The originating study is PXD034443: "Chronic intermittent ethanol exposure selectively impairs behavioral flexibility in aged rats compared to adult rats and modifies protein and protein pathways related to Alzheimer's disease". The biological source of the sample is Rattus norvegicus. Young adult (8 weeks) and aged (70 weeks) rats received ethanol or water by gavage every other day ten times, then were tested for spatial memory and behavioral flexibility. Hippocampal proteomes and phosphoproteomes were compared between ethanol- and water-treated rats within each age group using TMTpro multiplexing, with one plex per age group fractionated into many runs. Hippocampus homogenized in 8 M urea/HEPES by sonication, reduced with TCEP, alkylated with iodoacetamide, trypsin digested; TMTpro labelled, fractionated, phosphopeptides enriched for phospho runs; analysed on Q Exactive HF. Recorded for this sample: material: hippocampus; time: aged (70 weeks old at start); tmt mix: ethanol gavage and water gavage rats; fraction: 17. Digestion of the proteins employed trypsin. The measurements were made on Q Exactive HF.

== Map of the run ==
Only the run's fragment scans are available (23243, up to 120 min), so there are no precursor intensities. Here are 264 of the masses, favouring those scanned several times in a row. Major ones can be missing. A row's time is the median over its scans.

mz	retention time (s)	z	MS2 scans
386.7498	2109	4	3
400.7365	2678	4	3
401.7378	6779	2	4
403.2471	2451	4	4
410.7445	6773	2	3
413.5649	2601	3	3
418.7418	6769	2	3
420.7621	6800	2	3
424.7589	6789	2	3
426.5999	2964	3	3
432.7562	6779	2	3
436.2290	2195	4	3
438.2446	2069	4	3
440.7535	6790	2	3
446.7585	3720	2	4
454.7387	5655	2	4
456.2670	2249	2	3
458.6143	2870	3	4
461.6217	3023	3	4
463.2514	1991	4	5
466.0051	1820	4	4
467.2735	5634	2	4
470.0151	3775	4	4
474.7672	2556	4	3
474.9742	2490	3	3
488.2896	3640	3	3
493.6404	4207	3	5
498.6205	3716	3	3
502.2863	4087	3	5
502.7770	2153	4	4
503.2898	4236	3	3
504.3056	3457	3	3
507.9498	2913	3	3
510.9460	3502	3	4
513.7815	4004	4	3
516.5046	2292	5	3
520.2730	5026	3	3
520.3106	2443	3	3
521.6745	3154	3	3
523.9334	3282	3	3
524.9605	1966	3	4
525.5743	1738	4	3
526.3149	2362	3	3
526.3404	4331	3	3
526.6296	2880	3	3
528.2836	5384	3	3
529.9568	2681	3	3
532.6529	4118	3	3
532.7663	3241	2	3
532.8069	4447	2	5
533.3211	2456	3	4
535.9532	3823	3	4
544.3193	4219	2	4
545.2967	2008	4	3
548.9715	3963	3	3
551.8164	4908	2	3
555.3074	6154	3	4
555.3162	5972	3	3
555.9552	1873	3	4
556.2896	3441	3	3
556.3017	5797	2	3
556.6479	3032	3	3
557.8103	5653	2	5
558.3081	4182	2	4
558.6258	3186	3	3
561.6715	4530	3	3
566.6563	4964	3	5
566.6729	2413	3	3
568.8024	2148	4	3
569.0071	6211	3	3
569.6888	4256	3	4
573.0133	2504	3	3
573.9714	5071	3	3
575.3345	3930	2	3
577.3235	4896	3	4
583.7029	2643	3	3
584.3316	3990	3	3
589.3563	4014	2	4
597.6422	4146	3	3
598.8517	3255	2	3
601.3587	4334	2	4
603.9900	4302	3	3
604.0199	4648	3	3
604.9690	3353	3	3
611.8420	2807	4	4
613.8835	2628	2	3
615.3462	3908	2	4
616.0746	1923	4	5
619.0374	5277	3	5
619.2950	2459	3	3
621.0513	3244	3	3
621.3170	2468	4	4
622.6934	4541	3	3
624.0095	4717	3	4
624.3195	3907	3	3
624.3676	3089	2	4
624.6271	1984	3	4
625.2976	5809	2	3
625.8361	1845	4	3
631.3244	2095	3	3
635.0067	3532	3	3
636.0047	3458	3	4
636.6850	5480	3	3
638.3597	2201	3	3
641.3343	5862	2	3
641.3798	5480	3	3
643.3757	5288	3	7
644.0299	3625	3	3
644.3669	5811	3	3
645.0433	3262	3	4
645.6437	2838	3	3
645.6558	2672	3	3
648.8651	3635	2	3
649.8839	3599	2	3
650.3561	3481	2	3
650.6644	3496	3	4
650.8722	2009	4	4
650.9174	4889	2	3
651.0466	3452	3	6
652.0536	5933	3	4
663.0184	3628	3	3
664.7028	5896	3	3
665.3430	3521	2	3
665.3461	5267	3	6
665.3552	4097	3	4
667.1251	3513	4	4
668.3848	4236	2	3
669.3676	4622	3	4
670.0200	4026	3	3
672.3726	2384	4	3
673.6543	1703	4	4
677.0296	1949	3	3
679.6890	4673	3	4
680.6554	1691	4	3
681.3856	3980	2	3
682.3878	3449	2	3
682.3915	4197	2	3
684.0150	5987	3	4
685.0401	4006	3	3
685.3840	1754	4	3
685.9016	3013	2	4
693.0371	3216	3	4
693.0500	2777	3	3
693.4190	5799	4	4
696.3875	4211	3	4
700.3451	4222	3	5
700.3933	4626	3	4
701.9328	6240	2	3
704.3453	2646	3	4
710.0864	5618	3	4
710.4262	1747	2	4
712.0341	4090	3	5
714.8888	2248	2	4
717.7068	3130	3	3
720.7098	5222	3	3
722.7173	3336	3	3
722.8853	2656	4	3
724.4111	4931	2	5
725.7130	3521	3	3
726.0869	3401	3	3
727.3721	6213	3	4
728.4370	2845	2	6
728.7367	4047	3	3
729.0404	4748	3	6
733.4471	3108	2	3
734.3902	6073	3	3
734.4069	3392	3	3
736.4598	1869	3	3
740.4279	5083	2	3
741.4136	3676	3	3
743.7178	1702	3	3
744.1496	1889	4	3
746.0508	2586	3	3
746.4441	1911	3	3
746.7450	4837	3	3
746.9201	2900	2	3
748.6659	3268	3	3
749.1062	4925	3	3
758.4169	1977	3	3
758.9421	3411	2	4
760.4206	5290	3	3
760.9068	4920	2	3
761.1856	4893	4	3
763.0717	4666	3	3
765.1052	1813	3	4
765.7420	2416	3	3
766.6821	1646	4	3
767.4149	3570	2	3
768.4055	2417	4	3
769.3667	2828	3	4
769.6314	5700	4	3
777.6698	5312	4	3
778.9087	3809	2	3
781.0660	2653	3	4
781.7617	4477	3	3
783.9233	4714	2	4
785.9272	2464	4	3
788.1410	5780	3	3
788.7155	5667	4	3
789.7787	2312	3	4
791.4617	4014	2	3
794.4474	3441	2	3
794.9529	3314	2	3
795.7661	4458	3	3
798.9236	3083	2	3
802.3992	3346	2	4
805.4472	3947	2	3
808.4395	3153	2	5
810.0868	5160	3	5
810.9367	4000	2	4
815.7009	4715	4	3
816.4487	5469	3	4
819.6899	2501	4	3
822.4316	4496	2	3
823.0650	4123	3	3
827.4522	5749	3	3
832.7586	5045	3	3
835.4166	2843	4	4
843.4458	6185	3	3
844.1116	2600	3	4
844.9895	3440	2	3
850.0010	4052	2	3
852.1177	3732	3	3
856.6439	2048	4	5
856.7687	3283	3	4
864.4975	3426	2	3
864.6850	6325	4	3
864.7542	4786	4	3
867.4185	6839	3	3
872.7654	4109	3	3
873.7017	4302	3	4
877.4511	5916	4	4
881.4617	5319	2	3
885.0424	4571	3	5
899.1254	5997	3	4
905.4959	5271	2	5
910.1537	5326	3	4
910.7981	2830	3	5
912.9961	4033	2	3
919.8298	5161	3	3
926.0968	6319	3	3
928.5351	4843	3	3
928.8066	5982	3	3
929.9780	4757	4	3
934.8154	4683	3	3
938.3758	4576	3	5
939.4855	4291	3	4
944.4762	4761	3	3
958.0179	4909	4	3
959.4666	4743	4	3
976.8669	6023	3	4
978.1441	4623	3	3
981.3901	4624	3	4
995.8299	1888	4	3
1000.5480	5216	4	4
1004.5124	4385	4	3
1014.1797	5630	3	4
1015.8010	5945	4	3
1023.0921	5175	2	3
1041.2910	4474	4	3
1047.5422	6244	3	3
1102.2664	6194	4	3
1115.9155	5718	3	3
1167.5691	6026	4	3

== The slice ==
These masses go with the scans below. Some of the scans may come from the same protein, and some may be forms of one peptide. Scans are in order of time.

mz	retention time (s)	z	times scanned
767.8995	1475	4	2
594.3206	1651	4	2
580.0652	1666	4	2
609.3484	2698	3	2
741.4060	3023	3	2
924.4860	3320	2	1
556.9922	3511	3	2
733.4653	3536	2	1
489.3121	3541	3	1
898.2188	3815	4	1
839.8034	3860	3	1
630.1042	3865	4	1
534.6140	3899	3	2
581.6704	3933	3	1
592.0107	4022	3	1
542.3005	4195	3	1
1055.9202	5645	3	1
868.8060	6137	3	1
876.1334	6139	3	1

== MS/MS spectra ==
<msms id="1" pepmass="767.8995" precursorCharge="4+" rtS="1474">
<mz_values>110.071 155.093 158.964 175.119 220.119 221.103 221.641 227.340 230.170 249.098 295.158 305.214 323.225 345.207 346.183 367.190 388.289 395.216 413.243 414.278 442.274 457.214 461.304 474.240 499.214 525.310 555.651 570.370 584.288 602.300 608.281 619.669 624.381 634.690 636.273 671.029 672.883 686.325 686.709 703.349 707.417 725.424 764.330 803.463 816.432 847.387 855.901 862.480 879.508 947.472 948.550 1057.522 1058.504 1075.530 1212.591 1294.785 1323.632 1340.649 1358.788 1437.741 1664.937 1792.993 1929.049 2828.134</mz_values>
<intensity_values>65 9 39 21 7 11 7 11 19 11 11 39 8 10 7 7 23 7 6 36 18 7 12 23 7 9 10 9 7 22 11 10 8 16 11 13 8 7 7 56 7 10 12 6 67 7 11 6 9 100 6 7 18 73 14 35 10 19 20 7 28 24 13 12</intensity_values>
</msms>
Rank 1: [TMTpro]-HM[Oxidation]VTHK[TMTpro]PGTDQHQMLTQGAGNR
Match confidence: 0.99
Ions assigned: y1 (175.119), y3 (346.183), y5 (474.240), y6 (602.300), y7 (703.349), y8 (816.432), y9 (947.472), y10 (1075.530), y11 (1212.591), y12 (1340.649), y16++ (855.901), b1 (442.274), b1++ (221.641), b2++ (295.158), b4++ (395.216), b6 (1358.788), b11+++ (619.669), y5-NH3 (457.214), y7-NH3 (686.325), y10-H2O (1057.522), y10-NH3 (1058.504), y12-NH3 (1323.632), y16-NH3++ (847.387), b2-CH4SO (525.310), b3-CH4SO (624.381), b4-CH4SO (725.424), b5-CH4SO (862.480), b6-CH4SO (1294.785), b10-CH4SO (1664.937), b11-CH4SO (1792.993), a1 (414.278), int PGTDQ (499.214), int HK[TMTpro] (570.370), int PGTDQH (636.273), imm. H (110.071), whole tag (305.214)

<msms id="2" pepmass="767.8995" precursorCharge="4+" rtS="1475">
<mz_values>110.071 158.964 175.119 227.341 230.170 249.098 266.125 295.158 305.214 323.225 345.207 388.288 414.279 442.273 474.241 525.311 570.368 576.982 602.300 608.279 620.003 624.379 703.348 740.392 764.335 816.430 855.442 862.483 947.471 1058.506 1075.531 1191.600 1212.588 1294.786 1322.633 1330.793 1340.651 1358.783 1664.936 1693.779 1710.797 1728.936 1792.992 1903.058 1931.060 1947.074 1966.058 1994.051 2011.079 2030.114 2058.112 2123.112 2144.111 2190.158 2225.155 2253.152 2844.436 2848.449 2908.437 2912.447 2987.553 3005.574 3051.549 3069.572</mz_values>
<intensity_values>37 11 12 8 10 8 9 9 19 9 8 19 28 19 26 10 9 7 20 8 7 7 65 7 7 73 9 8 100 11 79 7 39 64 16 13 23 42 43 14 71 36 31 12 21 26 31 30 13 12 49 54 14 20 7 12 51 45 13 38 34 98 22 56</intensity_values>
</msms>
Same precursor as scan 1 and at about the same time. Recurring here: that scan's y5, y6, y7, y8, y9, y10, y11 and y12.
Rank 1: [TMTpro]-HM[Oxidation]VTHK[TMTpro]PGTDQHQMLTQGAGNR
Match confidence: 0.99
Ions assigned: y1 (175.119), y5 (474.241), y6 (602.300), y7 (703.348), y8 (816.430), y9 (947.471), y10 (1075.531), y11 (1212.588), y12 (1340.651), y16 (1710.797), b1 (442.273), b2++ (295.158), b6 (1358.783), b10 (1728.936), b10+++ (576.982), b12 (1994.051), b14 (2253.152), y10-NH3 (1058.506), y12-H2O (1322.633), y16-NH3 (1693.779), b2-CH4SO (525.311), b3-CH4SO (624.379), b5-CH4SO (862.483), b6-CH4SO (1294.786), b10-CH4SO (1664.936), b11-CH4SO (1792.992), b13-CH4SO (2058.112), a1 (414.279), a6 (1330.793), a12 (1966.058), a14 (2225.155), int QH (266.125), int HK[TMTpro] (570.368), imm. H (110.071), whole tag (305.214)

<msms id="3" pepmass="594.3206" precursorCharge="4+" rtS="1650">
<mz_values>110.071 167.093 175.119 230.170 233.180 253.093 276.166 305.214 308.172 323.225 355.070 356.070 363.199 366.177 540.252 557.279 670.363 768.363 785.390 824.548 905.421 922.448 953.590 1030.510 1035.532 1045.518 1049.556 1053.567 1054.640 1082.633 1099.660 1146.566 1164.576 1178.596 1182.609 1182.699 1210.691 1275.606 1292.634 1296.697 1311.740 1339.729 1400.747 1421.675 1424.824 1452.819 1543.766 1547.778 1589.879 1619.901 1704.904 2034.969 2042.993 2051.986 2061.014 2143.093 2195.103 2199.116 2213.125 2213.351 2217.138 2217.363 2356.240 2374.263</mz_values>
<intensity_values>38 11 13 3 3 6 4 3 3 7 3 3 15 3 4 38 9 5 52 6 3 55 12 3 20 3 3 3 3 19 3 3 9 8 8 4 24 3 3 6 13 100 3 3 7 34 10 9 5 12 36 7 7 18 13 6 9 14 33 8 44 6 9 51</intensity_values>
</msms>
Rank 1: [TMTpro]-SK[TMTpro]EEQELHDIH[Carbamidomethyl]STR
Match confidence: 0.90
Ions assigned: y1 (175.119), y2 (276.166), y3 (363.199), y4 (557.279), y5 (670.363), y6 (785.390), y7 (922.448), y8 (1035.532), y9 (1164.576), y10 (1292.634), y11 (1421.675), b2 (824.548), b3 (953.590), b4 (1082.633), b5 (1210.691), b6 (1339.729), b7 (1452.819), b8 (1589.879), b9 (1704.904), y4-NH3 (540.252), y6-NH3 (768.363), y7-NH3 (905.421), y9-H2O (1146.566), y10-NH3 (1275.606), a4 (1054.640), a5 (1182.699), a6 (1311.740), a7 (1424.824), precursor (2374.263), int HD (253.093), int IH[Carbamidomethyl] (308.172), int LHD (366.177), imm. H (110.071), whole tag (305.214)

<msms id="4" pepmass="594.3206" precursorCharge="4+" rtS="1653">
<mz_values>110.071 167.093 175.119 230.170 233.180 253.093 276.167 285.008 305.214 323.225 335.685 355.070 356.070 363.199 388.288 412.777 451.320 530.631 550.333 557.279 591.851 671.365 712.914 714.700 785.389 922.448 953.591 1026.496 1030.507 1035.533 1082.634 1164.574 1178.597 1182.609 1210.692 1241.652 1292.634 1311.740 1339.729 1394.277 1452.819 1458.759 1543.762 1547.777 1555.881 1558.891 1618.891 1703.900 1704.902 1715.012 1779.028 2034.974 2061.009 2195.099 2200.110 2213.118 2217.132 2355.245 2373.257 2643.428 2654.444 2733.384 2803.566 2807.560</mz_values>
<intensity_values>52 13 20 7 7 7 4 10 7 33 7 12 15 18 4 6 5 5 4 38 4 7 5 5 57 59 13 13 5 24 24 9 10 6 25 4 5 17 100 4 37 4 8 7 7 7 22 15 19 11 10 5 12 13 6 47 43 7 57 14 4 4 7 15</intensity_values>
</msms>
The same precursor as scan 3 and at about the same time. Shared peaks include scan 3's y2, y3, y4, y6, y7, y8, y9 and y10.
Rank 1: [TMTpro]-SK[TMTpro]EEQELHDIH[Carbamidomethyl]STR
Match confidence: 0.90
Ions assigned: y1 (175.119), y2 (276.167), y3 (363.199), y4 (557.279), y5++ (335.685), y6 (785.389), y7 (922.448), y8 (1035.533), y9 (1164.574), y10 (1292.634), b2++ (412.777), b3 (953.591), b4 (1082.634), b5 (1210.692), b6 (1339.729), b7 (1452.819), b8+++ (530.631), b9 (1704.902), b11+++ (671.365), a6 (1311.740), int HD (253.093), imm. H (110.071), whole tag (305.214)

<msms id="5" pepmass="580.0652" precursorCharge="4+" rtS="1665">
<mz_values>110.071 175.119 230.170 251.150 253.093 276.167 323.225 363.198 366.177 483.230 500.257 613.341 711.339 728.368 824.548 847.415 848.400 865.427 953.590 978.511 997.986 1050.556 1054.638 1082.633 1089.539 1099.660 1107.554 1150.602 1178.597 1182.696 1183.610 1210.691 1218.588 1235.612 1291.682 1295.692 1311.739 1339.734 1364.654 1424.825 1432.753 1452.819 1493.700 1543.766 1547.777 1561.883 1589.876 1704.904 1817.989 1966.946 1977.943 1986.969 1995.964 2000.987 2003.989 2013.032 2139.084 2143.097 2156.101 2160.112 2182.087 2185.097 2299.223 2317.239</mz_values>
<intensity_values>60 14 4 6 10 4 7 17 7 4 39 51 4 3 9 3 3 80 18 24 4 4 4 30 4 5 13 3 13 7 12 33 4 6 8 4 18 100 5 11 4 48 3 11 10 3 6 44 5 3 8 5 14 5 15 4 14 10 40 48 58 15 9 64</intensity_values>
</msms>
Relative to scan 3, the neutral mass is about 57.02 Da lighter. Shared peaks include scan 3's b5, b6, b7, b8, b9, y1, y2 and y3. Moved by the same mass: that scan's y4 to 500.257, y5 to 613.341, y6 to 728.368, y7 to 865.427, y8 to 978.511.
Rank 1: [TMTpro]-SK[TMTpro]EEQELHDIHSTR
Match confidence: 0.99
Ions assigned: y1 (175.119), y2 (276.167), y3 (363.198), y4 (500.257), y5 (613.341), y6 (728.368), y7 (865.427), y8 (978.511), y9 (1107.554), y10 (1235.612), y11 (1364.654), y12 (1493.700), b2 (824.548), b3 (953.590), b4 (1082.633), b5 (1210.691), b6 (1339.734), b7 (1452.819), b8 (1589.876), b9 (1704.904), b10 (1817.989), y4-NH3 (483.230), y6-NH3 (711.339), y7-H2O (847.415), y7-NH3 (848.400), y9-H2O (1089.539), y10-NH3 (1218.588), a4 (1054.638), a5 (1182.696), a6 (1311.739), a7 (1424.825), a8 (1561.883), precursor (2317.239), int LH (251.150), int HD (253.093), int LHD (366.177), imm. H (110.071)

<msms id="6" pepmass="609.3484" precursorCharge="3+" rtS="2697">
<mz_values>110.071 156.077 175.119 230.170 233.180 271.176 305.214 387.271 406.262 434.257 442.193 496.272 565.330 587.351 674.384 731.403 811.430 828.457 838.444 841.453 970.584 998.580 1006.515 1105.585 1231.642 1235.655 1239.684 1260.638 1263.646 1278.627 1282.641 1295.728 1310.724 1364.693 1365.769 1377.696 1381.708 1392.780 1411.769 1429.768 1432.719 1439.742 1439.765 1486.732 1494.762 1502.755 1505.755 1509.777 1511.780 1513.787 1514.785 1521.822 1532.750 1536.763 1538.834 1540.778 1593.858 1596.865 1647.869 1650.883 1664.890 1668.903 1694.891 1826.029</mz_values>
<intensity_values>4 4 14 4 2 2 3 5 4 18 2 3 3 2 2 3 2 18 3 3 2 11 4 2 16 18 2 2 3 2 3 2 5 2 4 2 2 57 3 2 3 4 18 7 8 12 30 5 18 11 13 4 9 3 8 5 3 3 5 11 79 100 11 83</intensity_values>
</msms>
Rank 1: no peptide assigned

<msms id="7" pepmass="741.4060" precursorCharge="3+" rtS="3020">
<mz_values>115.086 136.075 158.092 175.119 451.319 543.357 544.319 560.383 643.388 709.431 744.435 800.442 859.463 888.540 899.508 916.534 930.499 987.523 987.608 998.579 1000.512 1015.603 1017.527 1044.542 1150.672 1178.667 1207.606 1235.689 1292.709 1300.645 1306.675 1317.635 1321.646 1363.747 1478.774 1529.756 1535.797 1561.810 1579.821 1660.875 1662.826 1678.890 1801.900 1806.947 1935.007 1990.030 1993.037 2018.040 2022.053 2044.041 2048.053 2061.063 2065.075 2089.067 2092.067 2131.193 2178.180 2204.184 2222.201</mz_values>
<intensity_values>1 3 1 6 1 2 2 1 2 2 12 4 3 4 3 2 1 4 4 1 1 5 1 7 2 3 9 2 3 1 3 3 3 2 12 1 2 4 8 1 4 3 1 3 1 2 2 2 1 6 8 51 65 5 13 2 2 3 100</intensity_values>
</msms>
Rank 1: [TMTpro]-VRPC[Carbamidomethyl]VVYGGADTVQQIR
Match confidence: 0.99
Ions assigned: y1 (175.119), y4 (544.319), y5 (643.388), y6 (744.435), y7 (859.463), y8 (930.499), y9 (987.523), y10 (1044.542), y11 (1207.606), y12 (1306.675), y15 (1662.826), b2 (560.383), b5 (916.534), b6 (1015.603), b7 (1178.667), b8 (1235.689), b9 (1292.709), b10 (1363.747), b11 (1478.774), b12 (1579.821), b13 (1678.890), b14 (1806.947), b15 (1935.007), y1-NH3 (158.092), y16-NH3 (1801.900), b2-NH3 (543.357), b4-NH3 (800.442), b5-NH3 (899.508), b6-NH3 (998.579), b12-H2O (1561.810), b13-H2O (1660.875), a5 (888.540), a6 (987.608), a7 (1150.672), precursor (2222.201), imm. Y (136.075)

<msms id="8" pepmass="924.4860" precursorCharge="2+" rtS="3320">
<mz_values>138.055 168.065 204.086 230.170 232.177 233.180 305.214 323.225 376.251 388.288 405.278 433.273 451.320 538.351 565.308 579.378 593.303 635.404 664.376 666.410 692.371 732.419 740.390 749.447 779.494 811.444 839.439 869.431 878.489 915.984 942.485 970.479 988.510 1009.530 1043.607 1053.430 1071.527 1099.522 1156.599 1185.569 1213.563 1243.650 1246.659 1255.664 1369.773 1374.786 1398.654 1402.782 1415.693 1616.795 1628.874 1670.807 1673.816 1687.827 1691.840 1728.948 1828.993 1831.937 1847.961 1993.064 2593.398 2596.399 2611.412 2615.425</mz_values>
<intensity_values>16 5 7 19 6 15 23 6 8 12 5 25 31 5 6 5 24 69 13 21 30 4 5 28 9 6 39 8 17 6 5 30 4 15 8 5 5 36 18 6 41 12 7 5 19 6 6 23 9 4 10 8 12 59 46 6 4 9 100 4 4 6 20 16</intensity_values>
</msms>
Rank 1: [TMTpro]-QC[Carbamidomethyl]VFMENPSK[TMTpro]
Match confidence: 0.99
Ions assigned: y1 (451.320), y2 (538.351), y3 (635.404), y4 (749.447), y5 (878.489), y6 (1009.530), y7 (1156.599), y8 (1255.664), y9 (1415.693), b1 (433.273), b2 (593.303), b3 (692.371), b4 (839.439), b5 (970.479), b6 (1099.522), b7 (1213.563), y4-NH3 (732.419), a1 (405.278), a2 (565.308), a3 (664.376), a4 (811.444), a5 (942.485), a6 (1071.527), a7 (1185.569), precursor (1847.961), whole tag (305.214)

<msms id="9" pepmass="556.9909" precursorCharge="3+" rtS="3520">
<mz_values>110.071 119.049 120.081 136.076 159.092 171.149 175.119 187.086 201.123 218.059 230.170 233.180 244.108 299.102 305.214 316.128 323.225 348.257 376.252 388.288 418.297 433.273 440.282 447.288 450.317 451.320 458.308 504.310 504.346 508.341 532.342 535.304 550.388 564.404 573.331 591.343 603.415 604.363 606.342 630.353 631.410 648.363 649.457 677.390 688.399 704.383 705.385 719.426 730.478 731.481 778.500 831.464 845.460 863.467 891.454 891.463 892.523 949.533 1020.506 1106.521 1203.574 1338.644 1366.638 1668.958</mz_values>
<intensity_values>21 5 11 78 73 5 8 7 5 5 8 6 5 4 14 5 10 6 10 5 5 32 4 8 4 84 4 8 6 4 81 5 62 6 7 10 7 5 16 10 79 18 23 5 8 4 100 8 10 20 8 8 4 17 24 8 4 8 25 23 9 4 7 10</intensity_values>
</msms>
Rank 1: [TMTpro]-AAGSGGWEVVK[TMTpro]
Match confidence: 0.99
Ions assigned: y1 (451.320), y2 (550.388), y3 (649.457), y4 (778.500), b1 (376.252), b2 (447.288), b3 (504.310), b4 (591.343), b5 (648.363), b6 (705.385), b7 (891.463), b8 (1020.506), b4-H2O (573.331), b5-H2O (630.353), a1 (348.257), a6 (677.390), a7 (863.467), precursor (1668.958), int GW (244.108), int WE (316.128), imm. W (159.092), whole tag (305.214)

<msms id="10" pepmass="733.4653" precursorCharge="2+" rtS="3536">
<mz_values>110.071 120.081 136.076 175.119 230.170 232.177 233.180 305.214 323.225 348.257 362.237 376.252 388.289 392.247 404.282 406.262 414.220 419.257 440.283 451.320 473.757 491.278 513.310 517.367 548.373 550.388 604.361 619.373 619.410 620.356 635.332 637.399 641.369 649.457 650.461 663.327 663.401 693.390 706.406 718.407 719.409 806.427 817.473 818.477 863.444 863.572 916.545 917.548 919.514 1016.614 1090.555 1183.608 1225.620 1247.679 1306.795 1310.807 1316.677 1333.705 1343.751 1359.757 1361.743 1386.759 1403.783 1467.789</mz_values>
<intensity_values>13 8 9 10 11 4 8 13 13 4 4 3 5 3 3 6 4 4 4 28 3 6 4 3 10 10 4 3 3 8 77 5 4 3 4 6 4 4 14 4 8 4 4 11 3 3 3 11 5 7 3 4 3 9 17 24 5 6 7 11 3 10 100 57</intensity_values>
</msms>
Rank 1: [TMTpro]-GEINVVVK[TMTpro]
Match confidence: 0.90
Ions assigned: y1 (451.320), y2 (550.388), y3 (649.457), b1 (362.237), b2 (491.278), b3 (604.361), b4 (718.407), b5 (817.473), b6 (916.545), whole tag (305.214)

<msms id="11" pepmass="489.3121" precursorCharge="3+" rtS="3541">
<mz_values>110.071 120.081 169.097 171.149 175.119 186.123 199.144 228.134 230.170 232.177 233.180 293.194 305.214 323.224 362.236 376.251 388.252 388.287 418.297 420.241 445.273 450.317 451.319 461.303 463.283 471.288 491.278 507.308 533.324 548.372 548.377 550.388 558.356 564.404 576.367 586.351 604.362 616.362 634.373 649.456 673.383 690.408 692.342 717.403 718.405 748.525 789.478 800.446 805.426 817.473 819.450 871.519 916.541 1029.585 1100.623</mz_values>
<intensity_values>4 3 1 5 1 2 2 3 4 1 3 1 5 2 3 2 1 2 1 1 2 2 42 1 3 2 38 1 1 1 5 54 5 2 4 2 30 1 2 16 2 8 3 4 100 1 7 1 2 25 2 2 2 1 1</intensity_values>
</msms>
The same neutral mass as scan 10, in a different charge state and at about the same time. The peaks in common include that scan's b2, b3, b4, b5, b6, y1, y2 and y3.
Rank 1: [TMTpro]-GEINVVVK[TMTpro]
Match confidence: 0.99
Ions assigned: y1 (451.319), y2 (550.388), y3 (649.456), y4 (748.525), b1 (362.236), b2 (491.278), b3 (604.362), b4 (718.405), b5 (817.473), b6 (916.541), b3-H2O (586.351), b5-NH3 (800.446), a2 (463.283), a3 (576.367), a4 (690.408), a5 (789.478), int VV-CO (171.149), int VV (199.144), int IN (228.134), whole tag (305.214)

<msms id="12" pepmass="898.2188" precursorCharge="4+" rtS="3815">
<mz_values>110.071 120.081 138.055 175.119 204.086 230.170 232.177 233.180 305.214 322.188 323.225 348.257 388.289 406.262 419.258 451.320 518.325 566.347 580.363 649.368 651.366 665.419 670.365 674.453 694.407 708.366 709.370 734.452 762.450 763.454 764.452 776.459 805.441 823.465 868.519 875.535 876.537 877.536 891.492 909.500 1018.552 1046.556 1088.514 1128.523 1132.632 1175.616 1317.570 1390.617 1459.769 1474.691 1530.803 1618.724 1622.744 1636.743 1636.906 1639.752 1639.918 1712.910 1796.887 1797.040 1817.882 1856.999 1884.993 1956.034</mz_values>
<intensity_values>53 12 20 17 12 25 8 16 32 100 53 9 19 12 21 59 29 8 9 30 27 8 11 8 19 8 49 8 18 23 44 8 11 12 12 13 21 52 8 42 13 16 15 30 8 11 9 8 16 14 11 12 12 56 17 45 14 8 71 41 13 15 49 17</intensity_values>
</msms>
Rank 1: unassigned

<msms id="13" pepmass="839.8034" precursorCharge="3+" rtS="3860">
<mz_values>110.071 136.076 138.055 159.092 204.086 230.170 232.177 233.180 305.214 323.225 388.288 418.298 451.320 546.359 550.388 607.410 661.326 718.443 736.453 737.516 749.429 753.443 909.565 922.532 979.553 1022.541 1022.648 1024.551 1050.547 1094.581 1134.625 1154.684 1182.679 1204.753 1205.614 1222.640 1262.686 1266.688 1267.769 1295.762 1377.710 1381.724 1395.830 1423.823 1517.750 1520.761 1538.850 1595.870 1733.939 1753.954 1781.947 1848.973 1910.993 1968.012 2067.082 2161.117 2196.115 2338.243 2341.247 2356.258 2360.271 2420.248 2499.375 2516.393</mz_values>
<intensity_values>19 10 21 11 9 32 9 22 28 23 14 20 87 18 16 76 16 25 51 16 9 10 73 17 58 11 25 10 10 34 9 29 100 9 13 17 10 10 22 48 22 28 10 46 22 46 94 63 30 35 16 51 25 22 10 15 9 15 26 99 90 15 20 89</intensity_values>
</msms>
Rank 1: [TMTpro]-K[TMTpro]GDIC[Carbamidomethyl]IQDGWEGVK[TMTpro]
Match confidence: 0.99
Ions assigned: y1 (451.320), y2 (550.388), y3 (607.410), y4 (736.453), y5 (922.532), y6 (979.553), y7 (1094.581), y8 (1222.640), b1 (737.516), b3 (909.565), b4 (1022.648), b5 (1182.679), b6 (1295.762), b7 (1423.823), b8 (1538.850), b9 (1595.870), b10 (1781.947), b11 (1910.993), b12 (1968.012), b13 (2067.082), y4-H2O (718.443), y8-NH3 (1205.614), a5 (1154.684), a6 (1267.769), a7 (1395.830), a10 (1753.954), imm. W (159.092), whole tag (305.214)

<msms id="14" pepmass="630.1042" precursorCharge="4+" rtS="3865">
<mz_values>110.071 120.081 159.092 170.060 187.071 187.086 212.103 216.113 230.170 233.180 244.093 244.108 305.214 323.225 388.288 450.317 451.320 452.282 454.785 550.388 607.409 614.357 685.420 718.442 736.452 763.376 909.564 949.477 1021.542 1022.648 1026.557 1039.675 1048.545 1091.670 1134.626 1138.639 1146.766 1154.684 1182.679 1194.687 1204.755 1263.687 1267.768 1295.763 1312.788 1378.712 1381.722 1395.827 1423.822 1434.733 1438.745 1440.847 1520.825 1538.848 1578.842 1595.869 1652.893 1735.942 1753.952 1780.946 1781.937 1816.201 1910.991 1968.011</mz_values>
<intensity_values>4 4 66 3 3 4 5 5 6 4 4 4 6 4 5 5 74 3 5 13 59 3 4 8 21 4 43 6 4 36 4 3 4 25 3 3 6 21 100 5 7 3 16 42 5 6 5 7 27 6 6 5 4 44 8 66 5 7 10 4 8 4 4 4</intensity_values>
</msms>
The same neutral mass as scan 13, at another charge and at about the same time. The peaks in common include scan 13's b9, b10, b11, b12, y1, y2, y3 and y4.
Rank 1: [TMTpro]-K[TMTpro]GDIC[Carbamidomethyl]IQDGWEGVK[TMTpro]
Match confidence: 0.99
Ions assigned: y1 (451.320), y2 (550.388), y3 (607.409), y4 (736.452), b3 (909.564), b4 (1022.648), b5 (1182.679), b6 (1295.763), b7 (1423.822), b8 (1538.848), b9 (1595.869), b10 (1781.937), b11 (1910.991), b12 (1968.011), y4-H2O (718.442), b8-H2O (1520.825), b9-NH3 (1578.842), a5 (1154.684), a6 (1267.768), a7 (1395.827), a10 (1753.952), int EG (187.071), int GW-CO (216.113), int QD (244.093), int GW (244.108), imm. W (159.092), whole tag (305.214)

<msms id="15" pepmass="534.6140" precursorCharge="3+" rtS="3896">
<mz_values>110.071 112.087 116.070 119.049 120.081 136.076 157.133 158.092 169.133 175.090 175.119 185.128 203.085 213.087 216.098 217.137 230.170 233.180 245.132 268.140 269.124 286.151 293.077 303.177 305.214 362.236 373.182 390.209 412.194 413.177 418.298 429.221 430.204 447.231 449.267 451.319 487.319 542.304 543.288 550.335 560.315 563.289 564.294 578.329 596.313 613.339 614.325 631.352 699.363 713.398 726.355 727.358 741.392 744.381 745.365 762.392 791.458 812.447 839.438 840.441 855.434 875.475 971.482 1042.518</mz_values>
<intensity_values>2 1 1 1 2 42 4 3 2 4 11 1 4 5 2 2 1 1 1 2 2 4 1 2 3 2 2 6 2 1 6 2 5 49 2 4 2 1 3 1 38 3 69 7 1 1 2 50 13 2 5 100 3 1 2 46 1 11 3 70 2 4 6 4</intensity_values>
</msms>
Rank 1: [TMTpro]-GSDYLMALGSQR
Match confidence: 0.99
Ions assigned: y1 (175.119), y2 (303.177), y3 (390.209), y4 (447.231), y5 (560.315), y6 (631.352), y7 (762.392), y8 (875.475), b1 (362.236), b2 (449.267), b3 (564.294), b4 (727.358), b5 (840.441), b6 (971.482), b7 (1042.518), y1-NH3 (158.092), y2-NH3 (286.151), y3-NH3 (373.182), y4-H2O (429.221), y4-NH3 (430.204), y5-H2O (542.304), y5-NH3 (543.288), y6-H2O (613.339), y6-NH3 (614.325), y7-H2O (744.381), y7-NH3 (745.365), a4 (699.363), a5 (812.447), int AL-CO (157.133), int MA-CO (175.090), int AL (185.128), int MA (203.085), int SQ (216.098), int LM-CO (217.137), int LM (245.132), imm. R-NH3 (112.087), imm. Y (136.076), whole tag (305.214)

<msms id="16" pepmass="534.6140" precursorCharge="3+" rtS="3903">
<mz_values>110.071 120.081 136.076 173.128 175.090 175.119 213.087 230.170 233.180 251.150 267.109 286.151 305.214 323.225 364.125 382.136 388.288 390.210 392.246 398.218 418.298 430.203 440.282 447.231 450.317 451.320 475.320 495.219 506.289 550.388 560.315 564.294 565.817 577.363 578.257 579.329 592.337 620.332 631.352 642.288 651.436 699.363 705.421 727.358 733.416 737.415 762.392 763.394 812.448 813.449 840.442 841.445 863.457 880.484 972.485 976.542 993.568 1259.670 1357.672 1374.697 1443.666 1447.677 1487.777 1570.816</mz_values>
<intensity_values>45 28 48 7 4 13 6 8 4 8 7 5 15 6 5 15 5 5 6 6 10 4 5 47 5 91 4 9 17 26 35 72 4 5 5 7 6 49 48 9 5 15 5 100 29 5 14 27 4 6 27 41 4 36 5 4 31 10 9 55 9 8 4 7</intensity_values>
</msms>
Same precursor as scan 15 and at about the same time. Recurring here: that scan's b4, b5, y1, y3, y4, y5, y6 and y7.
Rank 1: [TMTpro]-GSDYLMALGSQR
Match confidence: 0.98
Ions assigned: y1 (175.119), y3 (390.210), y4 (447.231), y5 (560.315), y6 (631.352), y7 (762.392), b3 (564.294), b4 (727.358), b5 (840.442), y2-NH3 (286.151), y4-NH3 (430.203), a4 (699.363), a5 (812.448), imm. Y (136.076), whole tag (305.214)

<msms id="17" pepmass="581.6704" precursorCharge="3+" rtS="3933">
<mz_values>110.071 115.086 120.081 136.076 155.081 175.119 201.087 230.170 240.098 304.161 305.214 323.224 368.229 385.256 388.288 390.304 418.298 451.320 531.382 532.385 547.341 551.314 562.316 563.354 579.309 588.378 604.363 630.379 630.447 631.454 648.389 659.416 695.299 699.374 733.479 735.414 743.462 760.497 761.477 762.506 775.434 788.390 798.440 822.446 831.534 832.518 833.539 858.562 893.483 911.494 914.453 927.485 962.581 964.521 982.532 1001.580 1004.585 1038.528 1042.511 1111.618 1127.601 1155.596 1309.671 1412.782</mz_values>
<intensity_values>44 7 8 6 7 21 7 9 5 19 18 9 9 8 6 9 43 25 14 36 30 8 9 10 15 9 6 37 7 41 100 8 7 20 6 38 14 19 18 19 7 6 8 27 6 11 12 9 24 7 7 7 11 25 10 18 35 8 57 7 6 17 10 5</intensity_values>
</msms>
Rank 1: [TMTpro]-IETIAASSTPT[Dehydrated]PIR
Match confidence: 0.30
Alternatives: [TMTpro]-IETIAASST[Dehydrated]PTPIR 0.30; [TMTpro]-IETIAASS[Dehydrated]TPTPIR 0.20; [TMTpro]-IETIAAS[Dehydrated]STPTPIR 0.10
Same sequence; the site is what is uncertain.
Ions assigned (best match): y1 (175.119), y3 (385.256), y9 (911.494), y10 (982.532), b1 (418.298), b2 (547.341), b3 (648.389), b4 (761.477), y3-NH3 (368.229), y7-H2O (735.414), y8-H2O (822.446), y9-H2O (893.483), y10-H2O (964.521), b3-H2O (630.379), b4-H2O (743.462), a1 (390.304), a4 (733.479), whole tag (305.214)

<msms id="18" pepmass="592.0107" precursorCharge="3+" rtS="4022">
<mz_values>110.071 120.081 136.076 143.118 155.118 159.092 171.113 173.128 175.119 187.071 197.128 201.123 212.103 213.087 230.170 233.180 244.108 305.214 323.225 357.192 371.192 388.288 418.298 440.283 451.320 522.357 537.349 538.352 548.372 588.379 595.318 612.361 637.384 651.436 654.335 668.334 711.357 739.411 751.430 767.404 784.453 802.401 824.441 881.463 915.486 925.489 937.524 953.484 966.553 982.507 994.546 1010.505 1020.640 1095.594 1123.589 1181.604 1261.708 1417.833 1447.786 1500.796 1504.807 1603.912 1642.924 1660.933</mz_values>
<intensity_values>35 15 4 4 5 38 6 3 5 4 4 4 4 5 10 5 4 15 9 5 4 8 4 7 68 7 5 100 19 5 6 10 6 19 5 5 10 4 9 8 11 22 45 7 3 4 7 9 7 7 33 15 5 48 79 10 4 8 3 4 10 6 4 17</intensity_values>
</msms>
Rank 1: LGWVRPDLGELSK[TMTpro]
Match confidence: 0.99
Ions assigned: y1 (451.320), y2 (538.352), y3 (651.436), y10 (1417.833), y11 (1603.912), y12 (1660.933), b2 (171.113), b3 (357.192), b5 (612.361), b7 (824.441), b8 (937.524), b9 (994.546), b10 (1123.589), y12-H2O (1642.924), a2 (143.118), a9 (966.553), a10 (1095.594), int LS-CO (173.128), int GE (187.071), int LS (201.123), int PD (213.087), int GW (244.108), imm. W (159.092), whole tag (305.214)

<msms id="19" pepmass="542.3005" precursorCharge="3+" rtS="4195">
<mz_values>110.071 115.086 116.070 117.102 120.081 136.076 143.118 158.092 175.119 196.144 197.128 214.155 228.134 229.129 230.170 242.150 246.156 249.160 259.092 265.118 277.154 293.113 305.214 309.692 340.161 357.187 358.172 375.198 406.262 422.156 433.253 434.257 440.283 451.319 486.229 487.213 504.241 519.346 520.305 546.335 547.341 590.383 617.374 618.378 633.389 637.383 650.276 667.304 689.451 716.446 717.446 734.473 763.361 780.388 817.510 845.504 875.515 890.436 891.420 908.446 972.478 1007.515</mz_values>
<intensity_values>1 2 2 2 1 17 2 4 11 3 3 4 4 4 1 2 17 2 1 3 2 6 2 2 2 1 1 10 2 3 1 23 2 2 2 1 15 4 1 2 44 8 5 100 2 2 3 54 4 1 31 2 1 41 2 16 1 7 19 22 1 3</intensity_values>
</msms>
Rank 1: [TMTpro]-ELAVQIYEEAR
Match confidence: 0.99
Ions assigned: y1 (175.119), y2 (246.156), y3 (375.198), y4 (504.241), y5 (667.304), y6 (780.388), y7 (908.446), y8 (1007.515), b1 (434.257), b2 (547.341), b3 (618.378), b4 (717.446), b5 (845.504), y1-NH3 (158.092), y2-NH3 (229.129), y3-H2O (357.187), y3-NH3 (358.172), y4-H2O (486.229), y4-NH3 (487.213), y5-NH3 (650.276), y6-NH3 (763.361), y7-H2O (890.436), y7-NH3 (891.420), a1 (406.262), a2 (519.346), a3 (590.383), a4 (689.451), a5 (817.510), int QI-CO (214.155), int VQ (228.134), int QI (242.150), int IY-CO (249.160), int EE (259.092), int YE-CO (265.118), int IY (277.154), int YE (293.113), int YEE (422.156), imm. Y (136.076), whole tag (305.214)

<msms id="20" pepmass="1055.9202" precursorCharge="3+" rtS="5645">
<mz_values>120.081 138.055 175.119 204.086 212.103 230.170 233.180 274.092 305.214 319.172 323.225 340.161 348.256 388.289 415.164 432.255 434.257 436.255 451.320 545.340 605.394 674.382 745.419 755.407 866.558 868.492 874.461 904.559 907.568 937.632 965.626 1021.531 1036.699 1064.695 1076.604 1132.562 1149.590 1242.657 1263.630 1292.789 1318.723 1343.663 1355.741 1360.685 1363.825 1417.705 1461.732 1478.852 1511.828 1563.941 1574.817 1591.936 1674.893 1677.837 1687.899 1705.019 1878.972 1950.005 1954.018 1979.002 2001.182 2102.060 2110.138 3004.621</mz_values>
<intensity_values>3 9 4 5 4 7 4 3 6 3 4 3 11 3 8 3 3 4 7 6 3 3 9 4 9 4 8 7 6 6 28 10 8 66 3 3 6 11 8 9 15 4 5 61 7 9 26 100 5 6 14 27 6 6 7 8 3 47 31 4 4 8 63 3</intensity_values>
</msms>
Rank 1: [TMTpro]-EK[TMTpro]VVPMADIITPNQFEAELLSGR
Match confidence: 0.99
Ions assigned: y1 (175.119), y3 (319.172), y4 (432.255), y5 (545.340), y6 (674.382), y7 (745.419), y8 (874.461), y9 (1021.531), y10 (1149.590), y11 (1263.630), y12 (1360.685), y13 (1461.732), y14 (1574.817), y15 (1687.899), y19 (2102.060), b1 (434.257), b2 (866.558), b3 (965.626), b4 (1064.695), b6 (1292.789), b7 (1363.825), b8 (1478.852), b9 (1591.936), b10 (1705.019), y10-NH3 (1132.562), y12-NH3 (1343.663), a3 (937.632), a4 (1036.699), a9 (1563.941), int PN (212.103), int PNQ (340.161), int PMAD (415.164), imm. F (120.081), whole tag (305.214)

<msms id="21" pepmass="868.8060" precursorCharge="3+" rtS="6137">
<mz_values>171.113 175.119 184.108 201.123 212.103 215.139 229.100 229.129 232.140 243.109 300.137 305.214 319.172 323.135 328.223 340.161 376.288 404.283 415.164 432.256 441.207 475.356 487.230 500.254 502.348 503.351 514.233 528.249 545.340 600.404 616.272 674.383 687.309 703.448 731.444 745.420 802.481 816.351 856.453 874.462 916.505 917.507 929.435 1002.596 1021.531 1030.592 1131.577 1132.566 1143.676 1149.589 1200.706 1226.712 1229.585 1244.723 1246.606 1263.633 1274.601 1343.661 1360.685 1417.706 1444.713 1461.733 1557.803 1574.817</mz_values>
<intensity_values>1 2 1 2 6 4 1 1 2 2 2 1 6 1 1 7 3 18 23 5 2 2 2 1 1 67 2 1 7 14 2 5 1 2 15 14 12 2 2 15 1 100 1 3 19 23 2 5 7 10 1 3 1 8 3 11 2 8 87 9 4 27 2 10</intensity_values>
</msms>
Compared with scan 20, the neutral mass is about 561.34 Da lighter. Shared peaks include that scan's y7, y8, y9, y10, y11, y12, y13 and y14. Shifted by that mass: that scan's b3 to 404.283 (b1 here), b4 to 503.351 (b2 here), b6 to 731.444 (b4 here), b7 to 802.481 (b5 here), b8 to 917.507 (b6 here).
Rank 1: [TMTpro]-VVPMADIITPNQFEAELLSGR
Match confidence: 0.99
Ions assigned: y1 (175.119), y2 (232.140), y3 (319.172), y4 (432.256), y5 (545.340), y6 (674.383), y7 (745.420), y8 (874.462), y9 (1021.531), y10 (1149.589), y11 (1263.633), y12 (1360.685), y13 (1461.733), y14 (1574.817), b1 (404.283), b2 (503.351), b3 (600.404), b4 (731.444), b5 (802.481), b6 (917.507), b7 (1030.592), b8 (1143.676), b9 (1244.723), y8-H2O (856.453), y10-H2O (1131.577), y10-NH3 (1132.566), y11-NH3 (1246.606), y12-NH3 (1343.661), y13-NH3 (1444.713), y14-NH3 (1557.803), b9-H2O (1226.712), a1 (376.288), a2 (475.356), a4 (703.448), a7 (1002.596), int PN-CO (184.108), int LS (201.123), int PN (212.103), int IT (215.139), int PM (229.100), int NQ (243.109), int PMA (300.137), int IIT (328.223), int PNQ (340.161), int PMAD (415.164), int TPNQ (441.207), int PNQF (487.230), int PMADI (528.249), int PNQFE (616.272), int PNQFEA (687.309), whole tag (305.214)

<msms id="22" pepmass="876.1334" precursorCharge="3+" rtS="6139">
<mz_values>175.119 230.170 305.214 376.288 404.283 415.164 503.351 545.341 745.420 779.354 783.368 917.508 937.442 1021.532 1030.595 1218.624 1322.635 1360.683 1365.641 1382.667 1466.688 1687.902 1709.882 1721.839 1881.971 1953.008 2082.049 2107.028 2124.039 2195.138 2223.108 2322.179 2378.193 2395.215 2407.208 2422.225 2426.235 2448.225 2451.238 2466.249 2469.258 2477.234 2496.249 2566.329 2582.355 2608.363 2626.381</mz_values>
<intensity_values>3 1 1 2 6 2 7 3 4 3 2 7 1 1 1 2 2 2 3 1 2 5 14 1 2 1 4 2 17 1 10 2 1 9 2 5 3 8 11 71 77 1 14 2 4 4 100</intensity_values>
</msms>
Rank 1: unknown

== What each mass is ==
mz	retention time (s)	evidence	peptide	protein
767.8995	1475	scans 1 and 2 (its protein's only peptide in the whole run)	[TMTpro]-HM[Oxidation]VTHK[TMTpro]PGTDQHQMLTQGAGNR	Zeb2 (rests on one peptide)
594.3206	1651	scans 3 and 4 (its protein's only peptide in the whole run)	[TMTpro]-SK[TMTpro]EEQELHDIH[Carbamidomethyl]STR	Gpm6a (rests on one peptide)
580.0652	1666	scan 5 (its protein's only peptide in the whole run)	[TMTpro]-SK[TMTpro]EEQELHDIHSTR	Gpm6a (rests on one peptide)
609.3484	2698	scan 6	no label	-
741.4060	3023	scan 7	[TMTpro]-VRPC[Carbamidomethyl]VVYGGADTVQQIR	Ddx3y
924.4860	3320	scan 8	[TMTpro]-QC[Carbamidomethyl]VFMENPSK[TMTpro]	C2cd5
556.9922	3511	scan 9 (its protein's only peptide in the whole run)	[TMTpro]-AAGSGGWEVVK[TMTpro]	Tmem214 (rests on one peptide)
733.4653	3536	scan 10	[TMTpro]-GEINVVVK[TMTpro]	C2cd5
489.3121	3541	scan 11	[TMTpro]-GEINVVVK[TMTpro]	C2cd5
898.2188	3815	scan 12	no label	-
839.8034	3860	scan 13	[TMTpro]-K[TMTpro]GDIC[Carbamidomethyl]IQDGWEGVK[TMTpro]	Rab39a
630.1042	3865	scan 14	[TMTpro]-K[TMTpro]GDIC[Carbamidomethyl]IQDGWEGVK[TMTpro]	Rab39a
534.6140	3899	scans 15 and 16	[TMTpro]-GSDYLMALGSQR	Pdxk
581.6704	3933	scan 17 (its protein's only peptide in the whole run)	[TMTpro]-IETIAASSTPT[Dehydrated]PIR (site uncertain)	Agap3 (rests on one peptide)
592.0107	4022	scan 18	LGWVRPDLGELSK[TMTpro]	Ndufa8
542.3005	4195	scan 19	[TMTpro]-ELAVQIYEEAR	Ddx3y
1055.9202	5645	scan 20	[TMTpro]-EK[TMTpro]VVPMADIITPNQFEAELLSGR	Pdxk
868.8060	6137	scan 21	[TMTpro]-VVPMADIITPNQFEAELLSGR	Pdxk
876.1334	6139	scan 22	no label	-

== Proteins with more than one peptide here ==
- Scans 7 and 19: 2 peptides of RNA helicase (Ddx3y, A0A8I6A7A4). These scans cover residues 270-280 and 288-304 of its 674 residues.
- Scans 8, 10 and 11: 2 peptides of C2 calcium-dependent domain containing 5 (C2cd5, A0ABK0LND7). These scans cover residues 120-127 and 1059-1068 of its 1111 residues.
- Scans 15, 16, 20 and 21: 3 peptides of Pyridoxal kinase (Pdxk, O35331). These scans cover residues 138-160 and 195-206 of its 312 residues.